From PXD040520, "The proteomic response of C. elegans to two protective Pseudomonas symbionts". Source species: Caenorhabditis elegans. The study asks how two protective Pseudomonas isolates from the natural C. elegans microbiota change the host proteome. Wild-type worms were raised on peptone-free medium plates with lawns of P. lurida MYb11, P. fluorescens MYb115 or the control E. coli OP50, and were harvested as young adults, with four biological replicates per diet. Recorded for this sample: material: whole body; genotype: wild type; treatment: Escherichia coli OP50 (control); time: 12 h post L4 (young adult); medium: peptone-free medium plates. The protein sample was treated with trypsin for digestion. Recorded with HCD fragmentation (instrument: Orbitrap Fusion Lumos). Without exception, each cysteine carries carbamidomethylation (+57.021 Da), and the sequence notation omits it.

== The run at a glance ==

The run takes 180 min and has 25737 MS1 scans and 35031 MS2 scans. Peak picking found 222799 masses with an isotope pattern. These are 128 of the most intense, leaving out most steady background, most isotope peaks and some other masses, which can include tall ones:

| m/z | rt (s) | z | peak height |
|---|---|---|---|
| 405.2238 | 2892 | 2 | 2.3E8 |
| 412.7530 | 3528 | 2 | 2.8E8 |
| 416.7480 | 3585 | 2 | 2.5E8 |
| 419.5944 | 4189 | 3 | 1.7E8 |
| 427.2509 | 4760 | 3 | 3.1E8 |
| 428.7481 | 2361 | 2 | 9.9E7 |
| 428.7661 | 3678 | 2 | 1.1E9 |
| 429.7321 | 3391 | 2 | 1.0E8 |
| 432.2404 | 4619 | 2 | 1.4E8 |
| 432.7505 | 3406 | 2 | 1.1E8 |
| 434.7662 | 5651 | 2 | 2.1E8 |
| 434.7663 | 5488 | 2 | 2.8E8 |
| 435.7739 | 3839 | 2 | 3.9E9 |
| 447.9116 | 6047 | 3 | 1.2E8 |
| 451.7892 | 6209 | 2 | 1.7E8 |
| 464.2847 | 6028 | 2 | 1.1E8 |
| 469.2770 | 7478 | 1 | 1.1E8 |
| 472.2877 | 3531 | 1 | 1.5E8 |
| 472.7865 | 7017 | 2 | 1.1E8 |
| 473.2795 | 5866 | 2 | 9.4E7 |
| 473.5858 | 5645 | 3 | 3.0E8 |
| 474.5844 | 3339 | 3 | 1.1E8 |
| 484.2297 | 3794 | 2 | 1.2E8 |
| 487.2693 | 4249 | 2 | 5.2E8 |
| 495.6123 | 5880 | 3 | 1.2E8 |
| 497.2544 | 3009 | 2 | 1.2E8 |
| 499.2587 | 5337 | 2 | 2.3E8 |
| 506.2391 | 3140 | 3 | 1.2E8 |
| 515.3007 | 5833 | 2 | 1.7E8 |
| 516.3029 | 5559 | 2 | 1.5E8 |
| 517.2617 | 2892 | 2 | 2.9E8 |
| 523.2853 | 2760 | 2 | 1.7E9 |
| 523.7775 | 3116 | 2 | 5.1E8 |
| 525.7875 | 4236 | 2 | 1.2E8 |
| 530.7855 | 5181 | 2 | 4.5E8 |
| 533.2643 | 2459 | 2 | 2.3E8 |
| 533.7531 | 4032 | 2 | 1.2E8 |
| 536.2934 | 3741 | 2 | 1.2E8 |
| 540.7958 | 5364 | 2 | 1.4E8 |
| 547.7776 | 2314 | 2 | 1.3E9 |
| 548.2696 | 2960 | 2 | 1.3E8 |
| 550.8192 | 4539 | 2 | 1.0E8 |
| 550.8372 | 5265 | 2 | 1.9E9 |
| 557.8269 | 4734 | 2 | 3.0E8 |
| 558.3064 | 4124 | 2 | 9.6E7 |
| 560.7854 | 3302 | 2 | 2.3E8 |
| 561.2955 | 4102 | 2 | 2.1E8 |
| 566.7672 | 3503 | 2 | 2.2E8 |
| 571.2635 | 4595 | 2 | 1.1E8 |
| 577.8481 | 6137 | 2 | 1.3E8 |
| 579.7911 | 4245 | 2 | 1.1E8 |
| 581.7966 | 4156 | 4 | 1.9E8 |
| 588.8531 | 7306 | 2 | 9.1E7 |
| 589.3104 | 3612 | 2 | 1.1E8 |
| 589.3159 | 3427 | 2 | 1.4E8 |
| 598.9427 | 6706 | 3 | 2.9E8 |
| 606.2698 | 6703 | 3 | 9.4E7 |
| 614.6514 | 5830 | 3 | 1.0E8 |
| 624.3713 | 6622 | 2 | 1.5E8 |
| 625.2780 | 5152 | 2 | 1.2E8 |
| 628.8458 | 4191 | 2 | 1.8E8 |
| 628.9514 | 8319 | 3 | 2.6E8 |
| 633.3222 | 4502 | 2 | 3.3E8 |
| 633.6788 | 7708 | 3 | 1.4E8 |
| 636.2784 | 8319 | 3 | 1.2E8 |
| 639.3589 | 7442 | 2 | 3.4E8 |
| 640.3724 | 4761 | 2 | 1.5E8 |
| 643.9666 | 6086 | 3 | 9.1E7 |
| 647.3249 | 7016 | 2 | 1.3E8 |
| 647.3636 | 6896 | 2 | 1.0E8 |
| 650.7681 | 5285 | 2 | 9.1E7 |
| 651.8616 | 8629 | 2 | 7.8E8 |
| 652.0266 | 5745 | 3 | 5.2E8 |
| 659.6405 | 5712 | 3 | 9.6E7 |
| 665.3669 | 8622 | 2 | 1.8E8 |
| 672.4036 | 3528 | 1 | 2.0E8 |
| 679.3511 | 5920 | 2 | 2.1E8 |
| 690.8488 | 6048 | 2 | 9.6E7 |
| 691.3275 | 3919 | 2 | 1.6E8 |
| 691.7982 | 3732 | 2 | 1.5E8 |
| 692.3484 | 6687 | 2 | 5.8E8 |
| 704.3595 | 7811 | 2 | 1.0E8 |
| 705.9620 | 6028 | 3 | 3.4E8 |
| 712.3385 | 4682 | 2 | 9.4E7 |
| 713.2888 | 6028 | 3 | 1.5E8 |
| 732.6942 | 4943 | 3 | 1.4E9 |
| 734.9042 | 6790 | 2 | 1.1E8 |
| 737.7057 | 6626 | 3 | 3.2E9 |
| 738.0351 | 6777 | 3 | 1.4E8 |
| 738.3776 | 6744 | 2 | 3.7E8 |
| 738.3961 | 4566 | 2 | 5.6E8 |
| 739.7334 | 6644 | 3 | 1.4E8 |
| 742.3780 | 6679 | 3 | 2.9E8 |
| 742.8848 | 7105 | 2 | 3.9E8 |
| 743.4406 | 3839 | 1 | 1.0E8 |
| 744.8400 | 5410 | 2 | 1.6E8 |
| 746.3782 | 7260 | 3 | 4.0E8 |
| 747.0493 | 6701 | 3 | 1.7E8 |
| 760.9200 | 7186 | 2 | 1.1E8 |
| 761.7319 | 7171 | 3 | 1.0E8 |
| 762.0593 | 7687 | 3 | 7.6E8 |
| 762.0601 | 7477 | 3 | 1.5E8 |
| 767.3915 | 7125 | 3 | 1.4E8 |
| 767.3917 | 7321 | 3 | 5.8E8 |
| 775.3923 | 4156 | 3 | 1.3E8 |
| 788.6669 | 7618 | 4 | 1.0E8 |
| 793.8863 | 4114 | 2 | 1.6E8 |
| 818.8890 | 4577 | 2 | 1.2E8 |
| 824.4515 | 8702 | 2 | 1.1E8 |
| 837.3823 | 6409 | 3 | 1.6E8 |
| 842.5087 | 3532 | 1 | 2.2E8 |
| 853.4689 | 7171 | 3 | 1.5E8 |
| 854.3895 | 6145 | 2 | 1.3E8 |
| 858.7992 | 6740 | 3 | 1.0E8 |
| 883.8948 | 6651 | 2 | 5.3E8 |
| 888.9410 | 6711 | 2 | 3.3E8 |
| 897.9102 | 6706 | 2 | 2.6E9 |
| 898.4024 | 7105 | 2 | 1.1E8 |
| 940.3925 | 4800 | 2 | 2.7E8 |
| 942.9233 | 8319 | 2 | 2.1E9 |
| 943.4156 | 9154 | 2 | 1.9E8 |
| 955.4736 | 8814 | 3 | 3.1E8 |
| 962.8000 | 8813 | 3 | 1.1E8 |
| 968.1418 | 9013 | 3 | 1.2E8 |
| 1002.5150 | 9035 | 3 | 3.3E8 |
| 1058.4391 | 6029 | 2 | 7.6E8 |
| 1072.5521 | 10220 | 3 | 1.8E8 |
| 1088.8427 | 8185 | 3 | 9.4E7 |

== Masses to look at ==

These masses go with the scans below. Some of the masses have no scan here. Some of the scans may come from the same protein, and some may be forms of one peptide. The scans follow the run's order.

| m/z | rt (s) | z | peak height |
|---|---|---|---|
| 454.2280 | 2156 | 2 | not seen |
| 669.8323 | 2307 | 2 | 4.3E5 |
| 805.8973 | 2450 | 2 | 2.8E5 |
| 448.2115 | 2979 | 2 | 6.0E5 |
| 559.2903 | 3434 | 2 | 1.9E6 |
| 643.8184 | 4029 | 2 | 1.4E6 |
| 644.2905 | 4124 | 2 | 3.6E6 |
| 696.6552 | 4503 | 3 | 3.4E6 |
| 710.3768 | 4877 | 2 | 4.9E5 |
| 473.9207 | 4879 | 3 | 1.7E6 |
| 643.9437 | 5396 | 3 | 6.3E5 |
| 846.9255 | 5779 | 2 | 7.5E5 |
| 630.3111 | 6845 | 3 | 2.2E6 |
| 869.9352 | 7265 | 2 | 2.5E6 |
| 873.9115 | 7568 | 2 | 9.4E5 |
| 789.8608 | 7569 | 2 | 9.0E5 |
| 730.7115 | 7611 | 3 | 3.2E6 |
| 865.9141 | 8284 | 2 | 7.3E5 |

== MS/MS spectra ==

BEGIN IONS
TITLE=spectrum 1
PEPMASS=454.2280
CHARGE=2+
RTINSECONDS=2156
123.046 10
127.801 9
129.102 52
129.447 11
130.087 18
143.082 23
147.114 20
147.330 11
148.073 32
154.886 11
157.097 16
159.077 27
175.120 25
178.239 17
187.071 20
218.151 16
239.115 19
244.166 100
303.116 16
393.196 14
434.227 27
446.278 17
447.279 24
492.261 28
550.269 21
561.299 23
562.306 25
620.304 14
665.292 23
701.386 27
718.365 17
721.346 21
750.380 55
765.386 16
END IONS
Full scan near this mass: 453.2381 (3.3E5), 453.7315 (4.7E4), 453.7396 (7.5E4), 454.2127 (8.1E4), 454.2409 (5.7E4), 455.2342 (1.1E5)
Proposed sequence: AACLVAM(+15.99)R (99%)
Protein: Stress-induced-phosphoprotein 1 (sti-1, O16259)
Ion assignments: 143.082 -> b2; 175.120 -> y1; 303.116 -> b3; 393.196 -> y3; 492.261 -> y4; 701.386 -> y6-CH4SO; 765.386 -> y6

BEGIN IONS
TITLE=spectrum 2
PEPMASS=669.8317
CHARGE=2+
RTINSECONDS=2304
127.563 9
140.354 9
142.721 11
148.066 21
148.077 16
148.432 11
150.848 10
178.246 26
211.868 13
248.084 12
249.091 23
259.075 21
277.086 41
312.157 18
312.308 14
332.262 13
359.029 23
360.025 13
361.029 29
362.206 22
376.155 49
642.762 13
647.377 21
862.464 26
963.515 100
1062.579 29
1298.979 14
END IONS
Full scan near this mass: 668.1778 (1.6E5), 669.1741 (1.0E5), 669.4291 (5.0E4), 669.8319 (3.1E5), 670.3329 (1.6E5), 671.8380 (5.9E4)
Proposed sequence: M(+15.99)EVTSQATINTK (90%)
Protein: UPF0642 protein YBL028C (C49H3.3, Q9GYQ6)
Ion assignments: 249.091 -> a2; 259.075 -> b2-H2O; 277.086 -> b2; 312.157 -> b3-CH4SO; 362.206 -> y3; 376.155 -> b3; 647.377 -> y6; 862.464 -> y8; 963.515 -> y9; 1062.579 -> y10

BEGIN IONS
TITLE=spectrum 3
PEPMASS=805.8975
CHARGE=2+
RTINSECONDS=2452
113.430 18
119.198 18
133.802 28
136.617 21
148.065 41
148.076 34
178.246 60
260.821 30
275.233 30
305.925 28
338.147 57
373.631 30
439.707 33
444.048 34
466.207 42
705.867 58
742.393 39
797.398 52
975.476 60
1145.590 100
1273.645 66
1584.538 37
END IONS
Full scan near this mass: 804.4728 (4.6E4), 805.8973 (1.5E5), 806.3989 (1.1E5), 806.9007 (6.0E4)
Proposed sequence: EAHQGLSEIQNTQR (90%)
Protein: Eukaryotic translation initiation factor 3 subunit C (eif-3.C, O02328)
Ion assignments: 338.147 -> b3; 466.207 -> b4; 705.867 -> y12²⁺; 742.393 -> y6-NH3; 797.398 -> prec-NH3²⁺; 975.476 -> y8; 1145.590 -> y10; 1273.645 -> y11

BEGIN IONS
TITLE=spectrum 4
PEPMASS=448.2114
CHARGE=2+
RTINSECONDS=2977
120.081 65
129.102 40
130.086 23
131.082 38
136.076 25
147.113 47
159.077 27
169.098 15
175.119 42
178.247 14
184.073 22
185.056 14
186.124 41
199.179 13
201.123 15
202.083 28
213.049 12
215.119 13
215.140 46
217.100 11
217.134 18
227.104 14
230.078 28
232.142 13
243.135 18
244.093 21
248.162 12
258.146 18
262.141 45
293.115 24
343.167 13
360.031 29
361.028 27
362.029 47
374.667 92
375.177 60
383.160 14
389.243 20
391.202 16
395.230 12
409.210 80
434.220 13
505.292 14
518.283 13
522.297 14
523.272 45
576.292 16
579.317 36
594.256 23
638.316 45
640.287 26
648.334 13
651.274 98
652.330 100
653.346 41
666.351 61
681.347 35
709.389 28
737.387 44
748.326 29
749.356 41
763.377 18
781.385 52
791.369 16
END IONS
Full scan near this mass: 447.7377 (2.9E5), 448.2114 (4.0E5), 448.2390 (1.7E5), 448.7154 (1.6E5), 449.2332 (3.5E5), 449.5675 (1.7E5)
Proposed sequence: NDSGIFDK (99%)
Protein: Eukaryotic translation initiation factor 3 subunit C (eif-3.C, O02328)
Ion assignments: 120.081 -> imm F; 129.102 -> y1-H2O; 130.086 -> y1-NH3; 147.113 -> y1; 202.083 -> a2; 213.049 -> b2-NH3; 230.078 -> b2; 262.141 -> y2; 391.202 -> y3-H2O; 409.210 -> y3; 522.297 -> y4; 579.317 -> y5; 648.334 -> y6-H2O; 666.351 -> y6; 781.385 -> y7
Looks chimeric with: SAVDQFTK/2 at m/z 448.23, with 159.077 -> b2; 248.162 -> y2; 258.146 -> b3; 395.230 -> y3; 638.316 -> y5; 737.387 -> y6; 749.356 -> b7

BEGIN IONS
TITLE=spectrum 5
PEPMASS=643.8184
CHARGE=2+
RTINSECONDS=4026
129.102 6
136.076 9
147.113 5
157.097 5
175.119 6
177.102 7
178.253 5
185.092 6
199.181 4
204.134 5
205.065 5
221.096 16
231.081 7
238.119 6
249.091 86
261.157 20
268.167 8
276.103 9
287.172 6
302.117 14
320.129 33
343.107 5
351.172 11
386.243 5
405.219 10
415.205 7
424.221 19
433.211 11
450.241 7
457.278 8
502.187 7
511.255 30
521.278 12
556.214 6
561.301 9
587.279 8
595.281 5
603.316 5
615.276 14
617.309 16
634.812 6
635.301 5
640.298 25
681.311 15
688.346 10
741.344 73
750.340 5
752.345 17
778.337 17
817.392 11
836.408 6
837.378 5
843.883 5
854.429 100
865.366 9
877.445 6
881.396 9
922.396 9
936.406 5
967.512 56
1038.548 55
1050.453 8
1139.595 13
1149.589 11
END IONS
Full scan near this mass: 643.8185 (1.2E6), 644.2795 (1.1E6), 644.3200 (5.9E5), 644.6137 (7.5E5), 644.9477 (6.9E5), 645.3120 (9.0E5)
Proposed sequence: M(+15.99)TAILTESYGGK (99%)
Protein: Threonine--tRNA ligase, cytoplasmic (tars-1, P52709)
Ion assignments: 129.102 -> y1-H2O; 136.076 -> imm Y; 147.113 -> y1; 185.092 -> b2-CH4SO; 204.134 -> y2; 221.096 -> a2; 231.081 -> b2-H2O; 249.091 -> b2; 261.157 -> y3; 302.117 -> b3-H2O; 320.129 -> b3; 405.219 -> a4; 415.205 -> b4-H2O; 424.221 -> y4; 433.211 -> b4; 511.255 -> y5; 561.301 -> y11-H2O²⁺; 634.812 -> prec-H2O²⁺; 635.301 -> prec-NH3²⁺; 640.298 -> y6; 741.344 -> y7; 854.429 -> y8; 967.512 -> y9; 1038.548 -> y10; 1139.595 -> y11

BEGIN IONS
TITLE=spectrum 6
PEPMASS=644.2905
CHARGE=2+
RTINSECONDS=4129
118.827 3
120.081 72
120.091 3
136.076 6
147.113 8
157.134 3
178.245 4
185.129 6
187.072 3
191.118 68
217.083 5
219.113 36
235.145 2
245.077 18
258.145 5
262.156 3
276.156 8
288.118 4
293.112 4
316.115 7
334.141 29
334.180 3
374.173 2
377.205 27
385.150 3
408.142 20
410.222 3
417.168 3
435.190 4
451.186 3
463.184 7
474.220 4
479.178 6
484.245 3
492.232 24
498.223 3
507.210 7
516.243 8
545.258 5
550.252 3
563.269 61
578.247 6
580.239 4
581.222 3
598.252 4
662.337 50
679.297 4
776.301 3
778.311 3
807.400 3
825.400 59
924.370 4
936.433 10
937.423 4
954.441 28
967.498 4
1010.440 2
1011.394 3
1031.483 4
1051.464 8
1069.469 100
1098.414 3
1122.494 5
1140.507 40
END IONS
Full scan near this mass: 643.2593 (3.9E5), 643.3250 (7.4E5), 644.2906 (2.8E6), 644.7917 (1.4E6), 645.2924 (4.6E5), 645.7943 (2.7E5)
Proposed sequence: FADEYVADTEK (99%)
Protein: Threonine--tRNA ligase, cytoplasmic (tars-1, P52709)
Ion assignments: 120.081 -> imm F; 136.076 -> imm Y; 147.113 -> y1; 187.072 -> internal AD; 191.118 -> a2; 217.083 -> internal DT; 219.113 -> b2; 245.077 -> internal DE; 258.145 -> y2-H2O; 276.156 -> y2; 288.118 -> internal ADT; 293.112 -> internal EY; 316.115 -> internal ADE; 334.141 -> b3; 377.205 -> y3; 408.142 -> internal DEY; 435.190 -> a4; 463.184 -> b4; 474.220 -> y4-H2O; 479.178 -> internal ADEY; 492.232 -> y4; 507.210 -> internal DEYV; 545.258 -> y5-H2O; 563.269 -> y5; 662.337 -> y6; 825.400 -> y7; 936.433 -> y8-H2O; 937.423 -> y8-NH3; 954.441 -> y8; 1051.464 -> y9-H2O; 1069.469 -> y9; 1122.494 -> y10-H2O; 1140.507 -> y10

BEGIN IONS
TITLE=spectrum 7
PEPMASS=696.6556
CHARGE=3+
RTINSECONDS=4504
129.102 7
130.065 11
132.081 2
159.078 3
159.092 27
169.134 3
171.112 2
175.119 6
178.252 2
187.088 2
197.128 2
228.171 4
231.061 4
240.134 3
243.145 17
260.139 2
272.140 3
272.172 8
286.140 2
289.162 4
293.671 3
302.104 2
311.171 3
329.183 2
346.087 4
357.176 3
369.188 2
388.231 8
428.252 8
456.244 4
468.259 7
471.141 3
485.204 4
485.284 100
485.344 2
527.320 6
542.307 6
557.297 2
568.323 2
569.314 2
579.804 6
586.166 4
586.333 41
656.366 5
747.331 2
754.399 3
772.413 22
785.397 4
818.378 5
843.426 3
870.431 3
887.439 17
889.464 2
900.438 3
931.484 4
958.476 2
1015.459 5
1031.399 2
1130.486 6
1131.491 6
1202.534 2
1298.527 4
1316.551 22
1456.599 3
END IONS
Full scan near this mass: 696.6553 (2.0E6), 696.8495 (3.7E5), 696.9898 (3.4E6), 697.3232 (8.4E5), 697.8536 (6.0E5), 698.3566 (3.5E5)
Proposed sequence: VKEAVEEDDDADWTPVNR (98%)
Protein: Eukaryotic translation initiation factor 3 subunit C (eif-3.C, O02328)
Ion assignments: 159.092 -> imm W; 169.134 -> internal PV-CO; 171.112 -> internal AV; 175.119 -> y1; 197.128 -> internal PV; 228.171 -> b2; 231.061 -> internal DD; 243.145 -> y4²⁺; 289.162 -> y2; 293.671 -> y5²⁺; 311.171 -> internal PVN; 329.183 -> internal KEA; 346.087 -> internal DDD; 388.231 -> y3; 428.252 -> b4; 468.259 -> y4-NH3; 485.284 -> y4; 527.320 -> b5; 568.323 -> y5-H2O; 586.333 -> y5; 656.366 -> b6; 754.399 -> y6-H2O; 772.413 -> y6; 887.439 -> y7; 900.438 -> b8; 958.476 -> y8; 1015.459 -> b9; 1130.486 -> b10; 1131.491 -> b10 13C; 1316.551 -> b12

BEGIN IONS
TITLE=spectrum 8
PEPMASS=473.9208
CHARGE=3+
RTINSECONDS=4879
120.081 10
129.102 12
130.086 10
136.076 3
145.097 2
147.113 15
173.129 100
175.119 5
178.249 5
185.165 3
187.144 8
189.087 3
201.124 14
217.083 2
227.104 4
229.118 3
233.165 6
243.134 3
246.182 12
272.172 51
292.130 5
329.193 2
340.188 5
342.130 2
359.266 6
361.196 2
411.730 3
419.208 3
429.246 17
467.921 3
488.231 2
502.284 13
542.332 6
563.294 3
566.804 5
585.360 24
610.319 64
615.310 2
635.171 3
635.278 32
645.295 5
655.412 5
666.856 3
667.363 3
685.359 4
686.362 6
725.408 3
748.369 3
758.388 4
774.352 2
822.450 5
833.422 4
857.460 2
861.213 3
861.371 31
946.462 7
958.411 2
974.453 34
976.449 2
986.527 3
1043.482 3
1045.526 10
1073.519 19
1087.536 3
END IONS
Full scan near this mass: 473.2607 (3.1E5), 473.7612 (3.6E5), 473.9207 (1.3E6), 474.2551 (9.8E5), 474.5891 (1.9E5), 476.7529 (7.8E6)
Proposed sequence: SLSEFRDPELVK (99%)
Protein: Stress-induced-phosphoprotein 1 (sti-1, O16259)
Ion assignments: 120.081 -> imm F; 129.102 -> y1-H2O; 130.086 -> y1-NH3; 147.113 -> y1; 173.129 -> a2; 189.087 -> internal SE-CO; 201.124 -> b2; 217.083 -> internal SE; 227.104 -> internal PE; 243.134 -> internal EL; 246.182 -> y2; 340.188 -> internal PEL; 342.130 -> internal DPE; 359.266 -> y3; 467.921 -> prec-H2O³⁺; 502.284 -> y8²⁺; 566.804 -> y9²⁺; 585.360 -> y5; 610.319 -> y10²⁺; 666.856 -> y11²⁺; 667.363 -> y11²⁺ 13C; 986.527 -> y8-NH3; 1043.482 -> b9-H2O

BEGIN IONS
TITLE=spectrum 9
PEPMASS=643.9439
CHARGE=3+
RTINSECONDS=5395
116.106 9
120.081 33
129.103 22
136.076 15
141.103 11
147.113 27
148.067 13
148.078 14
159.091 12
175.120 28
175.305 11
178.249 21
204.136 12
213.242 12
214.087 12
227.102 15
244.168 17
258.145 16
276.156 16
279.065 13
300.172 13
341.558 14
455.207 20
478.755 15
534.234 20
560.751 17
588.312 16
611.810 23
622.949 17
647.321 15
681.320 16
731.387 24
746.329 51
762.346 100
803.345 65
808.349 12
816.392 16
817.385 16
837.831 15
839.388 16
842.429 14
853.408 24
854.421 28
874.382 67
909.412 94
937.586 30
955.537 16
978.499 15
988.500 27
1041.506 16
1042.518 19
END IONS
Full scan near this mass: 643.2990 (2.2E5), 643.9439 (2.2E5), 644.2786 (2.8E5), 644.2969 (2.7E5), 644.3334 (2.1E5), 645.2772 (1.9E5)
Proposed sequence: FRDDLDFM(+15.99)AGPEEDEK (99%)
Protein: Eukaryotic translation initiation factor 3 subunit C (eif-3.C, O02328)
Ion assignments: 120.081 -> imm F; 129.103 -> y1-H2O; 147.113 -> y1; 227.102 -> internal PE; 258.145 -> y2-H2O; 276.156 -> y2; 455.207 -> b7²⁺; 534.234 -> b4; 647.321 -> b5; 746.329 -> y6; 762.346 -> b6; 803.345 -> y7; 874.382 -> y8; 909.412 -> b7

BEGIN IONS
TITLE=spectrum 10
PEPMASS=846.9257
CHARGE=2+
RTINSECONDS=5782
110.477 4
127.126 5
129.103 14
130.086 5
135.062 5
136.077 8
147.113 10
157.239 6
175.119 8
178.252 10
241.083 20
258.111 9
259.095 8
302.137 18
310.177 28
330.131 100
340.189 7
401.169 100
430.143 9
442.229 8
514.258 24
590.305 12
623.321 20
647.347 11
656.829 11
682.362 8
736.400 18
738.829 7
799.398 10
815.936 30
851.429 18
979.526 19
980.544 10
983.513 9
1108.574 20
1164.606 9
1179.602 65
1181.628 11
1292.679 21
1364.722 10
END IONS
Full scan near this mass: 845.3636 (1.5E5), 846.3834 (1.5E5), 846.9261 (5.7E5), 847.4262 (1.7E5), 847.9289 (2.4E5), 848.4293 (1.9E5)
Proposed sequence: (+42.01)-TDAAIAEKDLGNAAYK (99%)
Protein: Stress-induced-phosphoprotein 1 (sti-1, O16259)
Ion assignments: 129.103 -> y1-H2O; 130.086 -> y1-NH3; 136.077 -> imm Y; 147.113 -> y1; 241.083 -> b2-H2O; 258.111 -> internal DAA; 259.095 -> b2; 302.137 -> a3; 310.177 -> y2; 330.131 -> b3; 401.169 -> b4; 514.258 -> b5; 590.305 -> y11²⁺; 623.321 -> y6; 656.829 -> b13²⁺; 682.362 -> y13²⁺; 736.400 -> y7; 851.429 -> y8; 979.526 -> y9; 1108.574 -> y10; 1179.602 -> y11; 1292.679 -> y12

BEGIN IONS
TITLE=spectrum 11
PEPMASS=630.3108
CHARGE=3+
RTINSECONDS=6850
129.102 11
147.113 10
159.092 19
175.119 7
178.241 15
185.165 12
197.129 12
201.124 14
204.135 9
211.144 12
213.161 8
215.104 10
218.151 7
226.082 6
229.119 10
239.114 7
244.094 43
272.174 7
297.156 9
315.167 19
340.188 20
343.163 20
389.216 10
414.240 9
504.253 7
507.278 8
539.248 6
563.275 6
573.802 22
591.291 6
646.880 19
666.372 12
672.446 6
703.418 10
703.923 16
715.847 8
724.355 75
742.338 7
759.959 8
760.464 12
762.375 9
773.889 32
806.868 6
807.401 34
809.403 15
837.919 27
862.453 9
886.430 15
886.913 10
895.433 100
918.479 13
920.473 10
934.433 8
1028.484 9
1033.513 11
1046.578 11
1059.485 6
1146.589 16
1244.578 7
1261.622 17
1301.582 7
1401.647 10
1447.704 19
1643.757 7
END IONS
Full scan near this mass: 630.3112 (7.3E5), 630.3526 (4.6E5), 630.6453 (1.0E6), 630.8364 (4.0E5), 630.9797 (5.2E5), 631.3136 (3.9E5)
Proposed sequence: VN(+0.98)GAVWDLDRPFEGNAK (99%)
Protein: Threonine--tRNA ligase, cytoplasmic (tars-1, P52709)
Ion assignments: 129.102 -> y1-H2O; 147.113 -> y1; 159.092 -> imm W; 201.124 -> y2-NH3; 215.104 -> b2; 218.151 -> y2; 229.119 -> internal DL; 244.094 -> internal N(+0.98)GA; 315.167 -> y3-NH3; 343.163 -> b4; 389.216 -> y4; 573.802 -> y10²⁺; 715.847 -> y12-NH3²⁺; 724.355 -> y12²⁺; 762.375 -> y7; 773.889 -> y13²⁺; 809.403 -> y14²⁺; 837.919 -> y15²⁺; 886.430 -> y16-H2O²⁺; 886.913 -> y16-NH3²⁺; 895.433 -> y16²⁺; 918.479 -> y8; 1033.513 -> y9; 1146.589 -> y10; 1261.622 -> y11; 1447.704 -> y12

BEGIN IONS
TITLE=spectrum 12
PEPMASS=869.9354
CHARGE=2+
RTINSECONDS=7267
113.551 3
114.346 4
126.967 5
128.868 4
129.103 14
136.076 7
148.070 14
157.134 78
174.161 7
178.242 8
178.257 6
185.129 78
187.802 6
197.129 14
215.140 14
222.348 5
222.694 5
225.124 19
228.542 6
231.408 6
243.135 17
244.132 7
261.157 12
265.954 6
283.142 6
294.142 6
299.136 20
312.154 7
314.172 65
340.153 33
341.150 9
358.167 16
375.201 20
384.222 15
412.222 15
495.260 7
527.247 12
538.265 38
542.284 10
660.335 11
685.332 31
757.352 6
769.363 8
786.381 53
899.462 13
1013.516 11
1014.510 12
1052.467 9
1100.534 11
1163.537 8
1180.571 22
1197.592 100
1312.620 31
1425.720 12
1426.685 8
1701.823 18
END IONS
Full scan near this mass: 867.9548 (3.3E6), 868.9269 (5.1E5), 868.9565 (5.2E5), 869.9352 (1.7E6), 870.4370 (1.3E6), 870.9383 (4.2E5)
Proposed sequence: AIELDPSNITFYNNK (99%)
Protein: Stress-induced-phosphoprotein 1 (sti-1, O16259)
Ion assignments: 129.103 -> y1-H2O; 136.076 -> imm Y; 157.134 -> a2; 185.129 -> b2; 197.129 -> internal IT-H2O; 215.140 -> internal IT; 225.124 -> internal IE-H2O; 243.135 -> internal IE; 244.132 -> y2-NH3; 261.157 -> y2; 299.136 -> internal PSN; 314.172 -> b3; 375.201 -> y3; 412.222 -> internal PSNI; 538.265 -> y4; 542.284 -> b5; 660.335 -> internal PSNITF; 685.332 -> y5; 769.363 -> y6-NH3; 786.381 -> y6; 899.462 -> y7; 1013.516 -> y8; 1100.534 -> y9; 1180.571 -> y10-NH3; 1197.592 -> y10; 1312.620 -> y11; 1425.720 -> y12

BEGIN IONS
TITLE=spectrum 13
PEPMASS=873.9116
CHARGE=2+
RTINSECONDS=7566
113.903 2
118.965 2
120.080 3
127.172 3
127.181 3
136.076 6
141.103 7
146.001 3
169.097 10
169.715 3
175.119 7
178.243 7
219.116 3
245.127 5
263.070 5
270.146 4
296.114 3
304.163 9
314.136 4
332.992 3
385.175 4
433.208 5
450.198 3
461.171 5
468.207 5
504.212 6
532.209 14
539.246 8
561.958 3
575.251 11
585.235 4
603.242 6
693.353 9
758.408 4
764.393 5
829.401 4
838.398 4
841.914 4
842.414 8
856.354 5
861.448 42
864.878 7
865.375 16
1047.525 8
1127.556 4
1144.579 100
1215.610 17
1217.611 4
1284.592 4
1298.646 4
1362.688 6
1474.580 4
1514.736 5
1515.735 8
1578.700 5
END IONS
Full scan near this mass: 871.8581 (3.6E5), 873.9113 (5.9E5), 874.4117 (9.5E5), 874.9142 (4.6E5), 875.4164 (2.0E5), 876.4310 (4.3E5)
Proposed sequence: APTDM(+15.99)APWPAFIEER (99%)
Protein: Threonine--tRNA ligase, cytoplasmic (tars-1, P52709)
Ion assignments: 120.080 -> imm F; 141.103 -> a2; 169.097 -> b2; 175.119 -> y1; 263.070 -> internal DM(+15.99); 270.146 -> b3; 304.163 -> y2; 314.136 -> internal PTD; 385.175 -> b4; 433.208 -> y3; 461.171 -> internal PTDM(+15.99); 468.207 -> b5-CH4SO; 504.212 -> a5; 532.209 -> b5; 539.246 -> b6-CH4SO; 575.251 -> a6; 585.235 -> b6-H2O; 603.242 -> b6; 693.353 -> y5; 764.393 -> y6; 829.401 -> y14-H2O²⁺; 838.398 -> y14²⁺; 841.914 -> prec-CH4SO²⁺; 861.448 -> y7; 1047.525 -> y8; 1127.556 -> y9-NH3; 1144.579 -> y9; 1215.610 -> y10; 1298.646 -> y11-CH4SO; 1514.736 -> y13-CH4SO; 1515.735 -> y13-CH4SO 13C; 1578.700 -> y13

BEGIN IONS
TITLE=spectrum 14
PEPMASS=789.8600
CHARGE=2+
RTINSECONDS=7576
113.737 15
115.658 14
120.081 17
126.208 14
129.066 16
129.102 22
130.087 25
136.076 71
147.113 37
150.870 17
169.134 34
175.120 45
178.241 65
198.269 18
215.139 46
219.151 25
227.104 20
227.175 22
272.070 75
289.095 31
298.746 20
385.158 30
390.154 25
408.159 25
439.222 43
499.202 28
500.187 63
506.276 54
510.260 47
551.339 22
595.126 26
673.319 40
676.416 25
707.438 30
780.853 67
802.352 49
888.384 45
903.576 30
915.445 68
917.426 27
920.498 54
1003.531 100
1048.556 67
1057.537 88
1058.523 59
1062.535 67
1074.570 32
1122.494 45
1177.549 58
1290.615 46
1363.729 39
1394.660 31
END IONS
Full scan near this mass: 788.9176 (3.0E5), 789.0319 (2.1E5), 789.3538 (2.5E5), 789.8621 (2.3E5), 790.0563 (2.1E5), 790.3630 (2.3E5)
Proposed sequence: QCLDFLEYAYEK (99%)
Protein: Threonine--tRNA ligase, cytoplasmic (tars-1, P52709)
Ion assignments: 120.081 -> imm F; 129.102 -> y1-H2O; 130.087 -> y1-NH3; 136.076 -> imm Y; 147.113 -> y1; 272.070 -> b2-NH3; 289.095 -> b2; 385.158 -> b3-NH3; 439.222 -> y3; 499.202 -> b4-H2O; 500.187 -> b4-NH3; 510.260 -> y4; 673.319 -> y5; 780.853 -> prec-H2O²⁺; 802.352 -> y6; 888.384 -> b7-H2O; 915.445 -> y7; 1062.535 -> y8; 1122.494 -> b9-H2O; 1177.549 -> y9; 1290.615 -> y10

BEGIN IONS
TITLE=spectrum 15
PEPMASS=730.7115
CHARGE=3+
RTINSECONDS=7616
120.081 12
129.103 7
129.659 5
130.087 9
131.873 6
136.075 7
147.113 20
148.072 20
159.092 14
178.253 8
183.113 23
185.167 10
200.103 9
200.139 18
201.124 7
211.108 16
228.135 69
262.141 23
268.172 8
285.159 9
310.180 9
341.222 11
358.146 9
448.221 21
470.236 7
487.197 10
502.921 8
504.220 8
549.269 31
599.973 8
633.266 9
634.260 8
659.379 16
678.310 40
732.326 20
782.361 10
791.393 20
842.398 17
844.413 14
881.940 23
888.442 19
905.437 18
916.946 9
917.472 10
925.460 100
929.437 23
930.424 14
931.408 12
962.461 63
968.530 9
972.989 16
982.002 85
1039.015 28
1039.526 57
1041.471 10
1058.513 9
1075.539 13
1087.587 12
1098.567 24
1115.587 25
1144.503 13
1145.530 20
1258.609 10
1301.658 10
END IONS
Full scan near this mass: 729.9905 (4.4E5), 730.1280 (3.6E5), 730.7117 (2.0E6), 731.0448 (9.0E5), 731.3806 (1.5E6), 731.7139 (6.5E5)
Proposed sequence: LNLSTRPEGFLGNIETWDK (99%)
Protein: Threonine--tRNA ligase, cytoplasmic (tars-1, P52709)
Ion assignments: 120.081 -> imm F; 129.103 -> y1-H2O; 130.087 -> y1-NH3; 147.113 -> y1; 159.092 -> imm W; 183.113 -> internal LS-H2O; 200.139 -> a2; 201.124 -> internal LS; 211.108 -> b2-NH3; 228.135 -> b2; 262.141 -> y2; 285.159 -> internal LGN; 341.222 -> b3; 448.221 -> y3; 549.269 -> y4; 678.310 -> y5; 791.393 -> y6; 881.940 -> y15²⁺; 905.437 -> y7; 916.946 -> y16-NH3²⁺; 925.460 -> y16²⁺; 962.461 -> y8; 968.530 -> b9; 972.989 -> y17-H2O²⁺; 982.002 -> y17²⁺; 1039.015 -> y18²⁺; 1039.526 -> y18²⁺ 13C; 1058.513 -> y9-NH3; 1075.539 -> y9; 1087.587 -> a10; 1098.567 -> b10-NH3; 1115.587 -> b10

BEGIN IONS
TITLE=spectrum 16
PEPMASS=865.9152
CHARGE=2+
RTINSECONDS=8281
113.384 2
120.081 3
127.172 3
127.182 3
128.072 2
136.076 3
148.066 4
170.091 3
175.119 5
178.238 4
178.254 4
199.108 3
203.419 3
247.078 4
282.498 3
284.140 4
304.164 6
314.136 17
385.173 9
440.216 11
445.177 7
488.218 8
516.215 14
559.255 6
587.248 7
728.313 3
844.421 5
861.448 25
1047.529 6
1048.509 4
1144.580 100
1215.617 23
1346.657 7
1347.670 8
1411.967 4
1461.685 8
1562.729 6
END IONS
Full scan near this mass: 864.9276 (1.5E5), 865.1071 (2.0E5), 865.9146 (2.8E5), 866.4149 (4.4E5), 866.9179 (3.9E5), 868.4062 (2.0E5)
Compared with scan 13, this peptide measures about 15.99 Da lighter. The peaks in common include scan 13's b4, y1, y2, y7, y8, y9 and y10. Moved by the same mass: that scan's b5 to 516.215, b6 to 587.248, y13 to 1562.729.
Proposed sequence: APTDMAPWPAFIEER (99%)
Protein: Threonine--tRNA ligase, cytoplasmic (tars-1, P52709)
Ion assignments: 120.081 -> imm F; 175.119 -> y1; 199.108 -> internal PT; 284.140 -> internal PW; 304.164 -> y2; 314.136 -> internal PTD; 385.173 -> b4; 445.177 -> internal PTDM; 488.218 -> a5; 516.215 -> b5; 559.255 -> a6; 587.248 -> b6; 844.421 -> y7-NH3; 861.448 -> y7; 1047.529 -> y8; 1144.580 -> y9; 1215.617 -> y10; 1346.657 -> y11; 1347.670 -> y11 13C; 1461.685 -> y12; 1562.729 -> y13

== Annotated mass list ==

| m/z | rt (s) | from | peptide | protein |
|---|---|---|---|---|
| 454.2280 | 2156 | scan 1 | AACLVAM(+15.99)R | sti-1 |
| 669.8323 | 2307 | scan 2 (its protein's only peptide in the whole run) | M(+15.99)EVTSQATINTK | C49H3.3 (rests on one peptide) |
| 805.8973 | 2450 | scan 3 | EAHQGLSEIQNTQR | eif-3.C |
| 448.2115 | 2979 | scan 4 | NDSGIFDK | eif-3.C |
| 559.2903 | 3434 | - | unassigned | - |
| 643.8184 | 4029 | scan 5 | M(+15.99)TAILTESYGGK | tars-1 |
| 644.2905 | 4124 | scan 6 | FADEYVADTEK | tars-1 |
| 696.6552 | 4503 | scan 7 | VKEAVEEDDDADWTPVNR | eif-3.C |
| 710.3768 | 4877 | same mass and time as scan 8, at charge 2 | SLSEFRDPELVK | sti-1 |
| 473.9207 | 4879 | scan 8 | SLSEFRDPELVK | sti-1 |
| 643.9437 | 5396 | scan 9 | FRDDLDFM(+15.99)AGPEEDEK | eif-3.C |
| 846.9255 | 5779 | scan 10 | (+42.01)-TDAAIAEKDLGNAAYK | sti-1 |
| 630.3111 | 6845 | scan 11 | VN(+0.98)GAVWDLDRPFEGNAK | tars-1 |
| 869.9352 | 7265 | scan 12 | AIELDPSNITFYNNK | sti-1 |
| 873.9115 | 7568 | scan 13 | APTDM(+15.99)APWPAFIEER | tars-1 |
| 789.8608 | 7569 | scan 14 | QCLDFLEYAYEK | tars-1 |
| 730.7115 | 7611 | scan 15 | LNLSTRPEGFLGNIETWDK | tars-1 |
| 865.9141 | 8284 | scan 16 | APTDMAPWPAFIEER | tars-1 |

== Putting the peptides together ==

- Scans 1, 8, 10 and 12: 4 peptides of Stress-induced-phosphoprotein 1 (sti-1, O16259). These scans cover residues 2-17, 31-45, 106-117 and 215-222 of its 320 residues.
- Scans 3, 4, 7 and 9: 4 peptides of Eukaryotic translation initiation factor 3 subunit C (eif-3.C, O02328). These scans cover residues 33-48, 269-286, 469-476 and 586-599 of its 898 residues.
- Scans 5, 6, 11, 13, 14, 15 and 16: 6 peptides of Threonine--tRNA ligase, cytoplasmic (tars-1, P52709). These scans cover residues 45-59, 121-137, 477-488, 496-514, 599-610 and 710-720 of its 725 residues.